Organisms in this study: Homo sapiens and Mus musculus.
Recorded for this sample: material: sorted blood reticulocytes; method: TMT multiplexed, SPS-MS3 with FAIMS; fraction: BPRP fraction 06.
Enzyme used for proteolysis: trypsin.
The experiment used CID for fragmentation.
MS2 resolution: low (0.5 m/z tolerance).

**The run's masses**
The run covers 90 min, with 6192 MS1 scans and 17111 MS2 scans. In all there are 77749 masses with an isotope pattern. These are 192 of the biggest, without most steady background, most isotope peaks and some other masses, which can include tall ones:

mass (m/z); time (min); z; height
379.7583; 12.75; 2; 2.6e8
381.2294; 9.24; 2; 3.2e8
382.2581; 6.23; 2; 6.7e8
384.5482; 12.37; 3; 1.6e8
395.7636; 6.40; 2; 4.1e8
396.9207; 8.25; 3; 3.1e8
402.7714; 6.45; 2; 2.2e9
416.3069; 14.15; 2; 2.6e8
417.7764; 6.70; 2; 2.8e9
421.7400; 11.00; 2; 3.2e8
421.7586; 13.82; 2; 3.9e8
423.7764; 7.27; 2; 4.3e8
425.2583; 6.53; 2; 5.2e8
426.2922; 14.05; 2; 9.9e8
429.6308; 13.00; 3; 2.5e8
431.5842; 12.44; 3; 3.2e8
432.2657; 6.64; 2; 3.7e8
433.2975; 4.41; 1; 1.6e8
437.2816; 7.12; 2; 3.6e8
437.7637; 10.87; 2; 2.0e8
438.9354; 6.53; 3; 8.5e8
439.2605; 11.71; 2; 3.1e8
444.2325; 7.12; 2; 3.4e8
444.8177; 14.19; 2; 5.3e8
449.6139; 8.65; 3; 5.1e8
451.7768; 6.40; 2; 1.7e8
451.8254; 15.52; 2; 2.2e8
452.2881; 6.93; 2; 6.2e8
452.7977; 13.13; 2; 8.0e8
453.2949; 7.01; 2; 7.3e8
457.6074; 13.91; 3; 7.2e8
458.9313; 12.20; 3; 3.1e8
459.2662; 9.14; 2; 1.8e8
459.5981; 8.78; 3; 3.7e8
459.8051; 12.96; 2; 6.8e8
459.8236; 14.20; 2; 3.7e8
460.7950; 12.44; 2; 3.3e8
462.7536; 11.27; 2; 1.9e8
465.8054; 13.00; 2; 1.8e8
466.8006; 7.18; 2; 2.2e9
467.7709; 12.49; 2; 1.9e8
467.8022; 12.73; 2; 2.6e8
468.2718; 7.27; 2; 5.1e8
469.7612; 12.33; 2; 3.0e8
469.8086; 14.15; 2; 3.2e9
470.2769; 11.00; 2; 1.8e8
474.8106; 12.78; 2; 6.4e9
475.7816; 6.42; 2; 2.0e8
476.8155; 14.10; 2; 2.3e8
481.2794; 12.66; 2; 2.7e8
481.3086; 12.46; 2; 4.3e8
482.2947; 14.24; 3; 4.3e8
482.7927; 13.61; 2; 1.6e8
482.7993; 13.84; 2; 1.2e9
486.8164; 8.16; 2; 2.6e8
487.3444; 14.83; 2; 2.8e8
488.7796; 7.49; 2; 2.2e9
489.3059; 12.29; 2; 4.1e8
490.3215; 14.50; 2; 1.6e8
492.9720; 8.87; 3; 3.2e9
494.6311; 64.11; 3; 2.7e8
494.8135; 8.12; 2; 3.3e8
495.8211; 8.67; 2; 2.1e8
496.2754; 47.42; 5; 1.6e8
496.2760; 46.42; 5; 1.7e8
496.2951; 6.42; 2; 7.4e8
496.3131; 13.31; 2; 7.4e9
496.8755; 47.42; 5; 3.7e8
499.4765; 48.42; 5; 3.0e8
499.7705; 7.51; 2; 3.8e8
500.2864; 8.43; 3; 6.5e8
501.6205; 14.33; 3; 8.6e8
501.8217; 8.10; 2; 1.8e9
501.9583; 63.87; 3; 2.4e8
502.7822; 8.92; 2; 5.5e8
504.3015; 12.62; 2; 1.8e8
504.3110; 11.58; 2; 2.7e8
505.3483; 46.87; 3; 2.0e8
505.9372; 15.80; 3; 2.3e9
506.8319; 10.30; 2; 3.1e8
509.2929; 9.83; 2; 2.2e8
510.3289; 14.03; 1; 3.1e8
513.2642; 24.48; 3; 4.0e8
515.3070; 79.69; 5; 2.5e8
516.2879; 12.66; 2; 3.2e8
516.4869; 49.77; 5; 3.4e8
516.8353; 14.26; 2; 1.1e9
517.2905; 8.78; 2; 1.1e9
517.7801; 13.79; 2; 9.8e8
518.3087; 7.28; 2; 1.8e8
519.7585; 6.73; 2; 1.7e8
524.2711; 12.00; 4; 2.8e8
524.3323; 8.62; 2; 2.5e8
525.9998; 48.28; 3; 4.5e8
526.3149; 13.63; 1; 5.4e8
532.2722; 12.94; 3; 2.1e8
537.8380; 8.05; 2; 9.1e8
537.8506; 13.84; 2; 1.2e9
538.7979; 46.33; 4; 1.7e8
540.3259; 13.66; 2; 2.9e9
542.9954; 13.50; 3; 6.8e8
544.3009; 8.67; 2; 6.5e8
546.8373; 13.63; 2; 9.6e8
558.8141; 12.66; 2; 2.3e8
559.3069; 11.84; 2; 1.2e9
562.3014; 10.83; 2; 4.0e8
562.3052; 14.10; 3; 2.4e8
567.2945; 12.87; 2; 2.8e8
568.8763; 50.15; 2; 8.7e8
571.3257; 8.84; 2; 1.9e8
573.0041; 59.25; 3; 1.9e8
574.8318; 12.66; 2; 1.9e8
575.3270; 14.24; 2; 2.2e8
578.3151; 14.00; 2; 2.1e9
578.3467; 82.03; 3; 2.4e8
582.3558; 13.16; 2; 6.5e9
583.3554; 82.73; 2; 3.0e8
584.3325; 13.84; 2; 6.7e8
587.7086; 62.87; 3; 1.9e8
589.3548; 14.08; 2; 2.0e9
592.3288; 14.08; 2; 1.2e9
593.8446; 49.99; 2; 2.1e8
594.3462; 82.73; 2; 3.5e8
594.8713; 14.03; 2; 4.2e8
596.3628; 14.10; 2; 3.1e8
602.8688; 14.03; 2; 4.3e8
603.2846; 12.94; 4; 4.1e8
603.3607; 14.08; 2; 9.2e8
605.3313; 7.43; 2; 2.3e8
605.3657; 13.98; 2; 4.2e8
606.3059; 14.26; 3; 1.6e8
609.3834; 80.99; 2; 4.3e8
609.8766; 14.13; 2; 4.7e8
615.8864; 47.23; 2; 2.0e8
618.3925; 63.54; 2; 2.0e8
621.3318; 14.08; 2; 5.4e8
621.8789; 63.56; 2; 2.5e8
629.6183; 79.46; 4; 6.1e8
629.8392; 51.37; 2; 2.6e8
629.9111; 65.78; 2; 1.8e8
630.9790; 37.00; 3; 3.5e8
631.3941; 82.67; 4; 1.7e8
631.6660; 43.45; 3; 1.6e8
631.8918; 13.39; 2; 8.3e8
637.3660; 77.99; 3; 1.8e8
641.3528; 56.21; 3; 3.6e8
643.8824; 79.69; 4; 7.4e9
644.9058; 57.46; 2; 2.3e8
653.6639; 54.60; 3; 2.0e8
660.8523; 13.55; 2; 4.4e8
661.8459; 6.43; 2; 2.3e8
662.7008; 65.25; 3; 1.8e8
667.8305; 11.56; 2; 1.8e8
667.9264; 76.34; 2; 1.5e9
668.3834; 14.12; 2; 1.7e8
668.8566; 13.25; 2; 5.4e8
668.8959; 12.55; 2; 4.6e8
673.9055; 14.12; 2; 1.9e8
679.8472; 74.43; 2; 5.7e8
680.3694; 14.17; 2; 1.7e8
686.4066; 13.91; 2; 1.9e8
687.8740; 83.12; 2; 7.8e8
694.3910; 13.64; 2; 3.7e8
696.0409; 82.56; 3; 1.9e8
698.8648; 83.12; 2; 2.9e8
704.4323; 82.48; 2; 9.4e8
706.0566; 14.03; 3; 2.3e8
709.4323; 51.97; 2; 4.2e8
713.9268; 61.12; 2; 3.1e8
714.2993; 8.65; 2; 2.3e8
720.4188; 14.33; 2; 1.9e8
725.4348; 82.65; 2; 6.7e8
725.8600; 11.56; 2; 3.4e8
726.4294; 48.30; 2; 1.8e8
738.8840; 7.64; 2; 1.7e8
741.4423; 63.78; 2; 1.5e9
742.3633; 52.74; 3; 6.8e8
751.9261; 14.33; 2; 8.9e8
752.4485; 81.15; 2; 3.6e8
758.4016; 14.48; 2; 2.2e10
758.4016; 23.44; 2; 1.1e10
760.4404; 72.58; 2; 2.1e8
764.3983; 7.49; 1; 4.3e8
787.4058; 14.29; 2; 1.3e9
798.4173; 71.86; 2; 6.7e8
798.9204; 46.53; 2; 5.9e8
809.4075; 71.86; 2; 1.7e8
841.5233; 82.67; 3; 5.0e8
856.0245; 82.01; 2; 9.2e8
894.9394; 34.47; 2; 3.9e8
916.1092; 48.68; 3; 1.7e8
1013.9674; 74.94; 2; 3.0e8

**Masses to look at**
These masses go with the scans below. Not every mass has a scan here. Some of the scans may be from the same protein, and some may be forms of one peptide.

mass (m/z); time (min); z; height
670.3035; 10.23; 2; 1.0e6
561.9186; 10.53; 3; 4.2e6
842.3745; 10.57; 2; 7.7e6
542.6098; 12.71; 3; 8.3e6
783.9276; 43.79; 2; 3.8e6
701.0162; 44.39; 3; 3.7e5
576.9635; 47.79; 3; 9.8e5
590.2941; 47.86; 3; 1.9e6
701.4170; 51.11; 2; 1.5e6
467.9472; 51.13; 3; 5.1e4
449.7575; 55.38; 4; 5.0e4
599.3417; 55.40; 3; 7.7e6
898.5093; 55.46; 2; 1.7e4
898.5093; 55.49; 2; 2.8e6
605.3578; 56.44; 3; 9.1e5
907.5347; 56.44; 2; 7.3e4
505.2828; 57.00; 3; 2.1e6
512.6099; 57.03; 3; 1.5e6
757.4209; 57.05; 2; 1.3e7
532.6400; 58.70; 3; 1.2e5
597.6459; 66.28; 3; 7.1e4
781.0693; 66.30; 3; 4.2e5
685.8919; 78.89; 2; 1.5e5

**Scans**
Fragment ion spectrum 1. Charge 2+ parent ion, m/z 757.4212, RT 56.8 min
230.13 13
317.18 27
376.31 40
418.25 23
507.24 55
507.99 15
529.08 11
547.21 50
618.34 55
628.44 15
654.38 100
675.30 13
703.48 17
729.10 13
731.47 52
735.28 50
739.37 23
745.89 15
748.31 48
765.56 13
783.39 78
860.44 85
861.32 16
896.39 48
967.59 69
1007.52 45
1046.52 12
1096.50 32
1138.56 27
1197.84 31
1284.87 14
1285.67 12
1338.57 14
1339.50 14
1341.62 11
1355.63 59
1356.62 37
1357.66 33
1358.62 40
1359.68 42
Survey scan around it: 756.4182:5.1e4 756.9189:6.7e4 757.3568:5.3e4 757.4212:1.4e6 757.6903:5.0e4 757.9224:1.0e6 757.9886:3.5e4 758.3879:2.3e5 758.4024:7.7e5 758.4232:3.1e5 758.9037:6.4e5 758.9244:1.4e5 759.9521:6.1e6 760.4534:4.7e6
Proposed sequence: [TMT6plex]-STEALEFMK[TMT6plex]
Estimated probability: 0.99
Source protein: BSD domain-containing protein 1 (Bsdc1, Q80Y55)
Ion assignments: {"b1": 317.18, "y1": 376.31, "b2": 418.25, "y2": 507.24, "b3": 547.21, "b4": 618.34, "y3": 654.38, "a5": 703.48, "b5": 731.47, "parent-H2O 2+": 748.31, "y4": 783.39, "b6": 860.44, "b6 isotope": 861.32, "y5": 896.39, "y6": 967.59, "b7": 1007.52, "y7": 1096.50, "b8": 1138.56}

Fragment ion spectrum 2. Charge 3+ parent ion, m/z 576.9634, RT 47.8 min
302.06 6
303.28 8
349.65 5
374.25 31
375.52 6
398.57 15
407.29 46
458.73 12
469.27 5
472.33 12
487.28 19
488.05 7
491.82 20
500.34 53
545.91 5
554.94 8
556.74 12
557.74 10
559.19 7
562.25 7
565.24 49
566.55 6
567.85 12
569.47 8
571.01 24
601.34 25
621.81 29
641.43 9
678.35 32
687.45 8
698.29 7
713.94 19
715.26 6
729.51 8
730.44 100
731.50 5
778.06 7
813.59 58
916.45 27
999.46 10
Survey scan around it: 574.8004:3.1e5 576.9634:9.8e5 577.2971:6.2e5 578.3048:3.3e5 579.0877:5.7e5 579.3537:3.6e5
Proposed sequence: [TMT6plex]-ELEEWDT[Dehydrated]QLAQR
Estimated probability: 0.80
Also possible: [TMT6plex]-ELEEWD[Dehydrated]TQLAQR - 0.05
Localization is not certain.
Source protein: Ubiquitin carboxyl-terminal hydrolase 25 (Usp25, P57080)
Ion assignments (best match): {"y2": 303.28, "y6 2+": 349.65, "y3": 374.25, "y7 2+": 407.29, "b5 2+": 458.73, "y4-H2O": 469.27, "b2": 472.33, "y4": 487.28, "y8 2+": 500.34, "y9 2+": 565.24, "parent-H2O 3+": 571.01, "b3": 601.34, "b8 2+": 621.81, "b9 2+": 678.35, "y6": 698.29, "b10 2+": 713.94, "b4": 730.44, "b4 isotope": 731.50, "b11 2+": 778.06, "y7": 813.59, "b5": 916.45, "y8": 999.46}

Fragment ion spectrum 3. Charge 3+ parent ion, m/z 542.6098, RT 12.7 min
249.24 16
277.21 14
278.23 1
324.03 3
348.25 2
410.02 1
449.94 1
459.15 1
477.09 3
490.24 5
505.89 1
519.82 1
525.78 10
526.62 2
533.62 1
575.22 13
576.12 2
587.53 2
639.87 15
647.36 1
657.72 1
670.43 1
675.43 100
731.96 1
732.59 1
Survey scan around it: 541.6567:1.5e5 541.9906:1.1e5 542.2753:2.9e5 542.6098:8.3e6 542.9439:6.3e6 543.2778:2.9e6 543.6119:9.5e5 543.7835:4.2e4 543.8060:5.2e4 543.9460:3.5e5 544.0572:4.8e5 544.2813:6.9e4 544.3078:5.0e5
Proposed sequence: YLAEVAC[Carbamidomethyl]GDDRK[TMT6plex]
Estimated probability: 0.99
Source protein: 14-3-3 protein theta (Ywhaq, P68254)
Ion assignments: {"a2": 249.24, "b2": 277.21, "b4": 477.09, "y7 2+": 525.78, "y8 2+": 575.22, "y9 2+": 639.87, "y10 2+": 675.43}

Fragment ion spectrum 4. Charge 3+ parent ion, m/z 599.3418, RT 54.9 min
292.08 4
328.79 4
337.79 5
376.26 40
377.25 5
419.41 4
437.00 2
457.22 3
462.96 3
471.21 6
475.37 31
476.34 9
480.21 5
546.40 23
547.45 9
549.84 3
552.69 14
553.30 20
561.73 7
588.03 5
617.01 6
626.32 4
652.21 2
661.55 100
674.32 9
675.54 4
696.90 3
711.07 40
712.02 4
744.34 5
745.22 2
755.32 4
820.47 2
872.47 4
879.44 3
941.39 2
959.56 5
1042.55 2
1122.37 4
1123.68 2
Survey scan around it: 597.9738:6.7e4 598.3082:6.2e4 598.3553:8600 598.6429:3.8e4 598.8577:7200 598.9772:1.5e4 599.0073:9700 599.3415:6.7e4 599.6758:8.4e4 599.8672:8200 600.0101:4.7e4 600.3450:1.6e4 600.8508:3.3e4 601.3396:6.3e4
Proposed sequence: [TMT6plex]-SWLQQSYQAVK[TMT6plex]
Estimated probability: 0.99
Source protein: BSD domain-containing protein 1 (Bsdc1, Q80Y55)
Ion assignments: {"y4 2+": 337.79, "y1": 376.26, "y1 isotope": 377.25, "y5 2+": 419.41, "y6 2+": 462.96, "b6-H2O 2+": 471.21, "y2": 475.37, "y2 isotope": 476.34, "b6 2+": 480.21, "y3": 546.40, "y3 isotope": 547.45, "b7-H2O 2+": 552.69, "b7 2+": 561.73, "b9 2+": 661.55, "y4": 674.32, "b10 2+": 711.07, "b4": 744.34, "b4 isotope": 745.22, "y5-NH3": 820.47, "b5": 872.47, "b6": 959.56}

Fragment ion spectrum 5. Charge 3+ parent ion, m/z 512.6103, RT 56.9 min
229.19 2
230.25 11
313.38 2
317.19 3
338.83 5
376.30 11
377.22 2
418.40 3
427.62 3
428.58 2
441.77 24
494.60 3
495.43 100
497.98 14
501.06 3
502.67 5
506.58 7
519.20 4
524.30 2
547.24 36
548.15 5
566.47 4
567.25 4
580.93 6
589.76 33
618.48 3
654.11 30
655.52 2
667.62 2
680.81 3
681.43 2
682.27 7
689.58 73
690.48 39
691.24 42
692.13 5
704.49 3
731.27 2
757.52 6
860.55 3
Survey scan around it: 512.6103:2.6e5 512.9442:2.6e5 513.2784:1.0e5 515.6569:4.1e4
Relative to scan 1, this peptide measures about 21.98 Da heavier. The peaks in common include that scan's b1, b2, b3, b4, b5, y1 and y3.
Proposed sequence: [TMT6plex]-STEALEFMK[TMT6plex] and a sodium ion in place of a proton (+21.982 Da), position not fixed by the fragments
Estimated probability: 0.90
Source protein: BSD domain-containing protein 1 (Bsdc1, Q80Y55)
Ion assignments: {"b1": 317.19, "y1": 376.30, "y1 isotope": 377.22, "b2": 418.40, "b6 2+": 441.77, "y6 2+": 495.43, "a3": 519.20, "b3": 547.24, "b3 isotope": 548.15, "b8 2+": 580.93, "b4": 618.48, "y3": 654.11, "b5": 731.27}

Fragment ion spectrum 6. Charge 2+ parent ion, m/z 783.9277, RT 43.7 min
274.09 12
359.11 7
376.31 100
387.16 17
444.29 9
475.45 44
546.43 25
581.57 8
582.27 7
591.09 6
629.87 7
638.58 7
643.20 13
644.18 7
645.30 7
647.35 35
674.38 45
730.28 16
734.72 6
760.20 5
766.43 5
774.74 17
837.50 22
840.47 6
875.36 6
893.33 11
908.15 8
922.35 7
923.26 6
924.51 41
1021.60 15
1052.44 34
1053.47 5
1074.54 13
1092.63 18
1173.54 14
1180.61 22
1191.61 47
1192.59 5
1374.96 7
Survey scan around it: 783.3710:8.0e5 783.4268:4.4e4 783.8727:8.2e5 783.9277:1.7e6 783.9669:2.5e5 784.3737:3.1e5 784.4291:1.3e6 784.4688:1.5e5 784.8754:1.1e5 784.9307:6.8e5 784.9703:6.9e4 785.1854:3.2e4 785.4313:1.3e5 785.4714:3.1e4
Relative to scan 4, this peptide measures about 229.16 Da lighter. The peaks in common include that scan's y1, y2, y3 and y4. Shifted by that mass: scan 4's b5 to 643.20, b6 to 730.28.
Proposed sequence: SWLQQSYQAVK[TMT6plex]
Estimated probability: 0.99
Source protein: BSD domain-containing protein 1 (Bsdc1, Q80Y55)
Ion assignments: {"b2": 274.09, "y1": 376.31, "b3": 387.16, "y2": 475.45, "y3": 546.43, "y8 2+": 591.09, "y9-H2O 2+": 638.58, "b5": 643.20, "b5 isotope": 644.18, "y9 2+": 647.35, "y4": 674.38, "b6": 730.28, "parent-H2O 2+": 774.74, "y5": 837.50, "b7-H2O": 875.36, "b7": 893.33, "y6": 924.51, "b8": 1021.60, "y7": 1052.44, "y7 isotope": 1053.47, "b9-H2O": 1074.54, "b9": 1092.63, "b10-H2O": 1173.54, "y8": 1180.61, "b10": 1191.61, "b10 isotope": 1192.59}

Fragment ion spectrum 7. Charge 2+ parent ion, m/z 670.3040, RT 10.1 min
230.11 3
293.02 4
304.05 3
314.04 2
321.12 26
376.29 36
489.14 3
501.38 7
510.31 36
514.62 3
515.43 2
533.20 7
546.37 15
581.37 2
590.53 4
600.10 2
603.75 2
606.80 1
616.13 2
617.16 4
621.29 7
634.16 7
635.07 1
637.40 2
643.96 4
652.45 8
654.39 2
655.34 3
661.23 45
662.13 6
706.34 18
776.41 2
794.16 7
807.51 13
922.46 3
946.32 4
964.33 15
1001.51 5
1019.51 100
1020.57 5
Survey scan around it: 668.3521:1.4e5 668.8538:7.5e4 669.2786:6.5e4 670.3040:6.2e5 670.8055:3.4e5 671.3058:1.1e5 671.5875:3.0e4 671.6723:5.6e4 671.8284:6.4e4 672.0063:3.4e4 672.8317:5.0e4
Proposed sequence: C[Carbamidomethyl]C[Carbamidomethyl]PDTC[Carbamidomethyl]GIK[TMT6plex]
Estimated probability: 0.99
Source protein: Antileukoproteinase (SLPI, P03973, Homo sapiens)
Ion assignments: {"a2": 293.02, "b2": 321.12, "y1": 376.29, "y7 2+": 510.31, "b4": 533.20, "y3": 546.37, "y8 2+": 590.53, "b5-H2O": 616.13, "b5": 634.16, "b5 isotope": 635.07, "parent-H2O 2+": 661.23, "y4": 706.34, "b6-H2O": 776.41, "b6": 794.16, "y5": 807.51, "y6": 922.46, "b8-H2O": 946.32, "b8": 964.33, "y7-H2O": 1001.51, "y7": 1019.51, "y7 isotope": 1020.57}

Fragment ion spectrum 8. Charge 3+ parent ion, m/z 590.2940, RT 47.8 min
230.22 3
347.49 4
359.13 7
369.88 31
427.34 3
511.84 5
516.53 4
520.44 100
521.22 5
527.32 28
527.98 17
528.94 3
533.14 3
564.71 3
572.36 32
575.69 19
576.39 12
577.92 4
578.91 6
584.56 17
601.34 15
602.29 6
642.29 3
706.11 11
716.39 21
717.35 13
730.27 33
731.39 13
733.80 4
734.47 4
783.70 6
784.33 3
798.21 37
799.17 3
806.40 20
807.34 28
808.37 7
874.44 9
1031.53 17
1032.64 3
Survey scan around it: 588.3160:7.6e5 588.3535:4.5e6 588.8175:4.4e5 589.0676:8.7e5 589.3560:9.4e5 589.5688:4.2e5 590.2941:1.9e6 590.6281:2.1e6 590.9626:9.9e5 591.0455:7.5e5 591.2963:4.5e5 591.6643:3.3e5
Proposed sequence: [TMT6plex]-ELEEWDTQLAQR, carrying a sodium ion in place of a proton (+21.982 Da) at an undetermined site
Estimated probability: 0.40
Source protein: Ubiquitin carboxyl-terminal hydrolase 25 (Usp25, P57080), if the peptide is right
Ion assignments: {"b1": 359.13, "y7 2+": 427.34, "y8 2+": 520.44, "b6 2+": 527.32, "y9-H2O 2+": 575.69, "b7 2+": 577.92, "b3": 601.34, "b3 isotope": 602.29, "y11 2+": 706.11, "y6": 716.39, "b4": 730.27, "b4 isotope": 731.39, "b10 2+": 733.80, "b11 2+": 798.21}

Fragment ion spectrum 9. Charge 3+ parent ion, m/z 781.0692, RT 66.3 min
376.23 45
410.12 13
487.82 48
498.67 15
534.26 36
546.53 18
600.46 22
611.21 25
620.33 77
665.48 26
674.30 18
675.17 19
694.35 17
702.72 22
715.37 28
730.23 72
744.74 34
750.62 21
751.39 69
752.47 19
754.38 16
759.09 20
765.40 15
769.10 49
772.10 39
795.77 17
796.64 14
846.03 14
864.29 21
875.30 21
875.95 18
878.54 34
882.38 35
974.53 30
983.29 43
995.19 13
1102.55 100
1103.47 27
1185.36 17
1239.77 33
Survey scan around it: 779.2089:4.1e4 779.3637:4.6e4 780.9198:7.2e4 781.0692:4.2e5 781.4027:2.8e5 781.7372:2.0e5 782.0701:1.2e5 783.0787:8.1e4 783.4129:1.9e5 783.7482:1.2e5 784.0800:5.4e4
Proposed sequence: [TMT6plex]-ENSSEVVQPFLMGC[Carbamidomethyl]GTK[TMT6plex]
Estimated probability: 0.99
Source protein: Protein MON2 homolog (Mon2, Q80TL7)
Ion assignments: {"y1": 376.23, "y3": 534.26, "b9 2+": 600.46, "y9 2+": 620.33, "b10 2+": 674.30, "y4": 694.35, "b11 2+": 730.23, "y5": 751.39, "y5 isotope": 752.47, "b12 2+": 795.77, "b6": 875.30, "y6": 882.38, "b7 or b16-H2O 2+": 974.53, "b16 2+": 983.29, "b8": 1102.55, "b8 isotope": 1103.47, "y9": 1239.77}

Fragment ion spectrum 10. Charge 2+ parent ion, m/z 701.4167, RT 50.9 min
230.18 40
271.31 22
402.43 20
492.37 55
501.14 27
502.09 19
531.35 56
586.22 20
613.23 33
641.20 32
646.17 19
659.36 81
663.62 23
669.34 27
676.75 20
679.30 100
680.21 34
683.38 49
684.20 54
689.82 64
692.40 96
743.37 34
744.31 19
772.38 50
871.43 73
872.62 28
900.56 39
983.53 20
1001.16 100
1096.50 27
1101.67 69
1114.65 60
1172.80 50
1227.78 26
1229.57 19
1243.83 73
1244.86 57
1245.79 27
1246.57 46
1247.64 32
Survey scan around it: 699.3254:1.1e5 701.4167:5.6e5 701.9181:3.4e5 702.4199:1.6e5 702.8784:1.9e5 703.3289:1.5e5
Proposed sequence: [TMT6plex]-ATEQLQTILR
Estimated probability: 0.99
Source protein: Importin-4 (Ipo4, Q8VI75)
Ion assignments: {"y2-NH3": 271.31, "b2": 402.43, "y8 2+": 501.14, "b3": 531.35, "b4": 659.36, "parent-H2O 2+": 692.40, "y6": 743.37, "y6 isotope": 744.31, "b5": 772.38, "y7": 871.43, "y7 isotope": 872.62, "b6": 900.56, "b7-H2O or y8-NH3": 983.53, "b8-H2O": 1096.50, "y9": 1101.67, "b8": 1114.65, "b9": 1227.78}

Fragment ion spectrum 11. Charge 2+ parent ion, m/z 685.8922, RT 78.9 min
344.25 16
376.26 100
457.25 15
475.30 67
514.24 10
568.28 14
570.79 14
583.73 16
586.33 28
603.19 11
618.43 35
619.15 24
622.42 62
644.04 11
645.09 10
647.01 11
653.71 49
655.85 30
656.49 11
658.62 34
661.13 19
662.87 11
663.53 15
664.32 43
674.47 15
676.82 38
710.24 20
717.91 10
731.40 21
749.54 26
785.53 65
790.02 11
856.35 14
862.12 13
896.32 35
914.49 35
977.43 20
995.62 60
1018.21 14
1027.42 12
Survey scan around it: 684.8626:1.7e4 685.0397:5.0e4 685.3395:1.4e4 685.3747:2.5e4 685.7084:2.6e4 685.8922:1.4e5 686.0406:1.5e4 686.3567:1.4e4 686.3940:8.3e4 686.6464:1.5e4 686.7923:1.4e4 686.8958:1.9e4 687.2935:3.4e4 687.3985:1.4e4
Proposed sequence: TELLEYFVK[TMT6plex]
Estimated probability: 0.99
Source protein: E3 ubiquitin/ISG15 ligase TRIM25 (Trim25, Q61510)
Ion assignments: {"b3": 344.25, "y1": 376.26, "b4": 457.25, "y2": 475.30, "y6 2+": 514.24, "b5-H2O": 568.28, "y7 2+": 570.79, "b5": 586.33, "y3": 622.42, "parent-H2O 2+": 676.82, "b6-H2O": 731.40, "y4": 785.53, "b7": 896.32, "y5": 914.49, "b8-H2O": 977.43, "b8": 995.62}

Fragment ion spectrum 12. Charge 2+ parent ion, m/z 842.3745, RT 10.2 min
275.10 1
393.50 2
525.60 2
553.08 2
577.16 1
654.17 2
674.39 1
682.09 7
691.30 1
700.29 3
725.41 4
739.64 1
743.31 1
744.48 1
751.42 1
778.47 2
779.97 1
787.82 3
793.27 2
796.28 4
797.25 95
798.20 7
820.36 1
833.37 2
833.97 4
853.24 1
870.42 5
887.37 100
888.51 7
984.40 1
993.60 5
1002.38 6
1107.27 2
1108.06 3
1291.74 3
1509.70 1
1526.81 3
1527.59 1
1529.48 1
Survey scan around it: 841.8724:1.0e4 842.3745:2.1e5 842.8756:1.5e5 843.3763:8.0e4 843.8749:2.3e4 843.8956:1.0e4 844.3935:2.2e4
Proposed sequence: [TMT6plex]-YC[Carbamidomethyl]EDPVNC[Carbamidomethyl]NQR
Estimated probability: 0.99
Source protein: Isoform 2 of E3 ubiquitin-protein ligase makorin-1 (Mkrn1, Q9QXP6-2)
Ion assignments: {"y4": 577.16, "b3": 682.09, "b4": 797.25, "b4 isotope": 798.20, "y7-NH3": 870.42, "y7": 887.37, "y7 isotope": 888.51, "b6": 993.60, "y8": 1002.38, "b7": 1107.27}

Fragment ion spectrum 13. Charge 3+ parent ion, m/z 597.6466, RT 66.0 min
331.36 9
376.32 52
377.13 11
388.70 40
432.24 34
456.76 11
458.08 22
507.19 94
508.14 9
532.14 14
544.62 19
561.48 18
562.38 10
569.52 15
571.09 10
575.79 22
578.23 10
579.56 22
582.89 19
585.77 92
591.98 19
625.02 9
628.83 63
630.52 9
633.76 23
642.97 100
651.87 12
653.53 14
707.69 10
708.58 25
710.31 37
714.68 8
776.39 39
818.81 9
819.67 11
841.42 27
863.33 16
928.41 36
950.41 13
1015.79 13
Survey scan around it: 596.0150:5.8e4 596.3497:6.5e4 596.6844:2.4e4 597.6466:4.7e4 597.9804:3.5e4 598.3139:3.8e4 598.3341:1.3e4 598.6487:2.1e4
Proposed sequence: [TMT6plex]-LFYGMSSDT[Dehydrated]AMK[TMT6plex]
Estimated probability: 0.70
Also possible: [TMT6plex]-LFYGMSSD[Dehydrated]TAMK[TMT6plex] - 0.15
Localization is not certain.
Source protein: GMP reductase 1 (Gmpr, Q9DCZ1)
Ion assignments (best match): {"y4 2+": 331.36, "y1": 376.32, "y1 isotope": 377.13, "y5 2+": 388.70, "y6 2+": 432.24, "y2": 507.19, "y2 isotope": 508.14, "y3": 578.23, "parent-H2O 3+": 591.98, "b10-H2O 2+": 633.76, "b10 2+": 642.97, "b3": 653.53, "b11 2+": 708.58, "b4": 710.31, "y5": 776.39, "b5": 841.42, "y6": 863.33, "b6": 928.41, "y7": 950.41}

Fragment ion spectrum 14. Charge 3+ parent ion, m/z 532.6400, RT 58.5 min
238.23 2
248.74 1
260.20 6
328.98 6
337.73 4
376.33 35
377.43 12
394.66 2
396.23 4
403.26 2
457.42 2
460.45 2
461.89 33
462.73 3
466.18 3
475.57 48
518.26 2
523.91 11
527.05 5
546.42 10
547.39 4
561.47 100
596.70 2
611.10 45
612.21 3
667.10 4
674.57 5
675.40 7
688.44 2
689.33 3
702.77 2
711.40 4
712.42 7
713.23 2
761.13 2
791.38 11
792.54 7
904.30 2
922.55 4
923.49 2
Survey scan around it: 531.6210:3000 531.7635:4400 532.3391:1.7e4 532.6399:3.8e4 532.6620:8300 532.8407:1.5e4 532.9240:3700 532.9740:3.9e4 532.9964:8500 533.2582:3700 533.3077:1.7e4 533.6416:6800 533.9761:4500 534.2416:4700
Proposed sequence: [TMT6plex]-VMPAYMQAVK[TMT6plex]
Estimated probability: 0.99
Source protein: Importin-4 (Ipo4, Q8VI75)
Ion assignments: {"y4 2+": 337.73, "y1": 376.33, "y1 isotope": 377.43, "b5 2+": 396.23, "y5 2+": 403.26, "y2-H2O": 457.42, "b2": 460.45, "b6 2+": 461.89, "y2": 475.57, "y3": 546.42, "y3 isotope": 547.39, "b8 2+": 561.47, "b9 2+": 611.10, "y4": 674.57, "b5": 791.38, "b5 isotope": 792.54, "b6": 922.55, "b6 isotope": 923.49}

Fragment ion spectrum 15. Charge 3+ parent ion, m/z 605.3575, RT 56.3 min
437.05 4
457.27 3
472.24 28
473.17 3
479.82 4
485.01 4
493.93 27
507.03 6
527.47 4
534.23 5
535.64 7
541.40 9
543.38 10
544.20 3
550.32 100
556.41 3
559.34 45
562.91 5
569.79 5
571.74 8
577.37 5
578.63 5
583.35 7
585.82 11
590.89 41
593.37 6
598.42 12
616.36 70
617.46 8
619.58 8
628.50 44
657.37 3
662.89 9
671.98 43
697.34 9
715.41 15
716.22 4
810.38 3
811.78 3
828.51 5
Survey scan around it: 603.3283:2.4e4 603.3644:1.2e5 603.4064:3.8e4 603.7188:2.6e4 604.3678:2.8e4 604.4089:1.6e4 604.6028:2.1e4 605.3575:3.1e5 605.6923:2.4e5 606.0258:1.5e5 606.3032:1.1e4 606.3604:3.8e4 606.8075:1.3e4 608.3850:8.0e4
Proposed sequence: K[TMT6plex]GEISELLVGSPSIR
Estimated probability: 0.85
Also possible: [TMT6plex]-KGEISELLVGSPSIR - 0.10
Localization is not certain.
Source protein: BSD domain-containing protein 1 (Bsdc1, Q80Y55)
Ion assignments (best match): {"y4": 472.24, "y4 isotope": 473.17, "b7 2+": 493.93, "b8-H2O 2+ or y5-H2O": 541.40, "b8 2+": 550.32, "y5": 559.34, "b9-H2O 2+": 590.89, "y6-H2O": 598.42, "y6": 616.36, "y6 isotope": 617.46, "b10 2+": 628.50, "b4": 657.37, "b11-H2O 2+": 662.89, "b11 2+": 671.98, "y7": 715.41, "y7 isotope": 716.22, "y8": 828.51}

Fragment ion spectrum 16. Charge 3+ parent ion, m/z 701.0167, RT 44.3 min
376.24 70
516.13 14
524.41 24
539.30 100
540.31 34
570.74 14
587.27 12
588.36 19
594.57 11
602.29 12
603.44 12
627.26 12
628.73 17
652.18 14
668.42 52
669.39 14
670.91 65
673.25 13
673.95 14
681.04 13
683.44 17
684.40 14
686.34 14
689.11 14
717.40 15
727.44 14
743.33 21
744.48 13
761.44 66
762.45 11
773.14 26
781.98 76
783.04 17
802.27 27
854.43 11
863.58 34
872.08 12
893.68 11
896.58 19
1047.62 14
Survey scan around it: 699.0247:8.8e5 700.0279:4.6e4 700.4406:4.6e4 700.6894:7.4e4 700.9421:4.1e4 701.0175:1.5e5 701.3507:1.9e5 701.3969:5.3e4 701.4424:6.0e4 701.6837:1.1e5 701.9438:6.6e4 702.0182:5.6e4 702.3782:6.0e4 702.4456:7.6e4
Proposed sequence: TC[Carbamidomethyl]SPTTLSQASADLEYK[TMT6plex]
Estimated probability: 0.99
Source protein: E3 ubiquitin/ISG15 ligase TRIM25 (Trim25, Q61510)
Ion assignments: {"y1": 376.24, "b10 2+": 524.41, "y2": 539.30, "y2 isotope": 540.31, "b12-H2O 2+": 594.57, "b12 2+": 603.44, "y9 2+": 627.26, "y3": 668.42, "y3 isotope": 669.39, "y10 2+": 670.91, "b14 2+": 717.40, "y11 2+": 727.44, "b7-H2O": 743.33, "b7-H2O isotope": 744.48, "b7": 761.44, "b7 isotope": 762.45, "b15-H2O 2+": 773.14, "b15 2+": 781.98, "b16-H2O 2+": 854.43, "b16 2+": 863.58, "y5": 896.58, "b10": 1047.62}

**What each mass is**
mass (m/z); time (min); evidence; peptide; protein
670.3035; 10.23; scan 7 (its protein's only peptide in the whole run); C[Carbamidomethyl]C[Carbamidomethyl]PDTC[Carbamidomethyl]GIK[TMT6plex]; SLPI (rests on one peptide)
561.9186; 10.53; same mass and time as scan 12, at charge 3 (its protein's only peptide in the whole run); [TMT6plex]-YC[Carbamidomethyl]EDPVNC[Carbamidomethyl]NQR; Mkrn1 (rests on one peptide)
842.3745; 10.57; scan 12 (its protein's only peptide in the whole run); [TMT6plex]-YC[Carbamidomethyl]EDPVNC[Carbamidomethyl]NQR; Mkrn1 (rests on one peptide)
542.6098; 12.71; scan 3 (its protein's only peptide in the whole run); YLAEVAC[Carbamidomethyl]GDDRK[TMT6plex]; Ywhaq (rests on one peptide)
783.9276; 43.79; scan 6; SWLQQSYQAVK[TMT6plex]; Bsdc1
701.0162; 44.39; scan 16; TC[Carbamidomethyl]SPTTLSQASADLEYK[TMT6plex]; Trim25
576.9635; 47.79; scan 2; [TMT6plex]-ELEEWDT[Dehydrated]QLAQR (site uncertain); Usp25
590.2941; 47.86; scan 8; [TMT6plex]-ELEEWDTQLAQR with a sodium ion in place of a proton (+21.982 Da) (unlocalised) (only a guess); Usp25, if the peptide is right
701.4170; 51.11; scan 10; [TMT6plex]-ATEQLQTILR; Ipo4
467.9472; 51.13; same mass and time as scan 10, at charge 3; [TMT6plex]-ATEQLQTILR; Ipo4
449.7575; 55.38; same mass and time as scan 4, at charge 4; [TMT6plex]-SWLQQSYQAVK[TMT6plex]; Bsdc1
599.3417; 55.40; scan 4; [TMT6plex]-SWLQQSYQAVK[TMT6plex]; Bsdc1
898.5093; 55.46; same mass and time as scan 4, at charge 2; [TMT6plex]-SWLQQSYQAVK[TMT6plex]; Bsdc1
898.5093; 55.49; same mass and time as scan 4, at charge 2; [TMT6plex]-SWLQQSYQAVK[TMT6plex]; Bsdc1
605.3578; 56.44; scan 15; K[TMT6plex]GEISELLVGSPSIR (site uncertain); Bsdc1
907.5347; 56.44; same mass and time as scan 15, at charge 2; K[TMT6plex]GEISELLVGSPSIR (site uncertain); Bsdc1
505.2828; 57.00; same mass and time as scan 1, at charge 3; [TMT6plex]-STEALEFMK[TMT6plex]; Bsdc1
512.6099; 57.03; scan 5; [TMT6plex]-STEALEFMK[TMT6plex] with a sodium ion in place of a proton (+21.982 Da) (unlocalised); Bsdc1
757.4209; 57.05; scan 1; [TMT6plex]-STEALEFMK[TMT6plex]; Bsdc1
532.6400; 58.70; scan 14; [TMT6plex]-VMPAYMQAVK[TMT6plex]; Ipo4
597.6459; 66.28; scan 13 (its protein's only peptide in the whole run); [TMT6plex]-LFYGMSSDT[Dehydrated]AMK[TMT6plex] (site uncertain); Gmpr (rests on one peptide)
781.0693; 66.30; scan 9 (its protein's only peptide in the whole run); [TMT6plex]-ENSSEVVQPFLMGC[Carbamidomethyl]GTK[TMT6plex]; Mon2 (rests on one peptide)
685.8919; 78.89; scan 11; TELLEYFVK[TMT6plex]; Trim25

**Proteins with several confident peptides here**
- Scans 1, 4, 5, 6 and 15: 3 peptides of BSD domain-containing protein 1 (Bsdc1, Q80Y55). These scans cover residues 12-22, 25-33 and 156-170 of its 427 residues.
- Scans 10 and 14: 2 peptides of Importin-4 (Ipo4, Q8VI75). These scans cover residues 24-33 and 753-762 of its 1082 residues.
- Scans 11 and 16: 2 peptides of E3 ubiquitin/ISG15 ligase TRIM25 (Trim25, Q61510). These scans cover residues 184-200 and 455-463 of its 634 residues.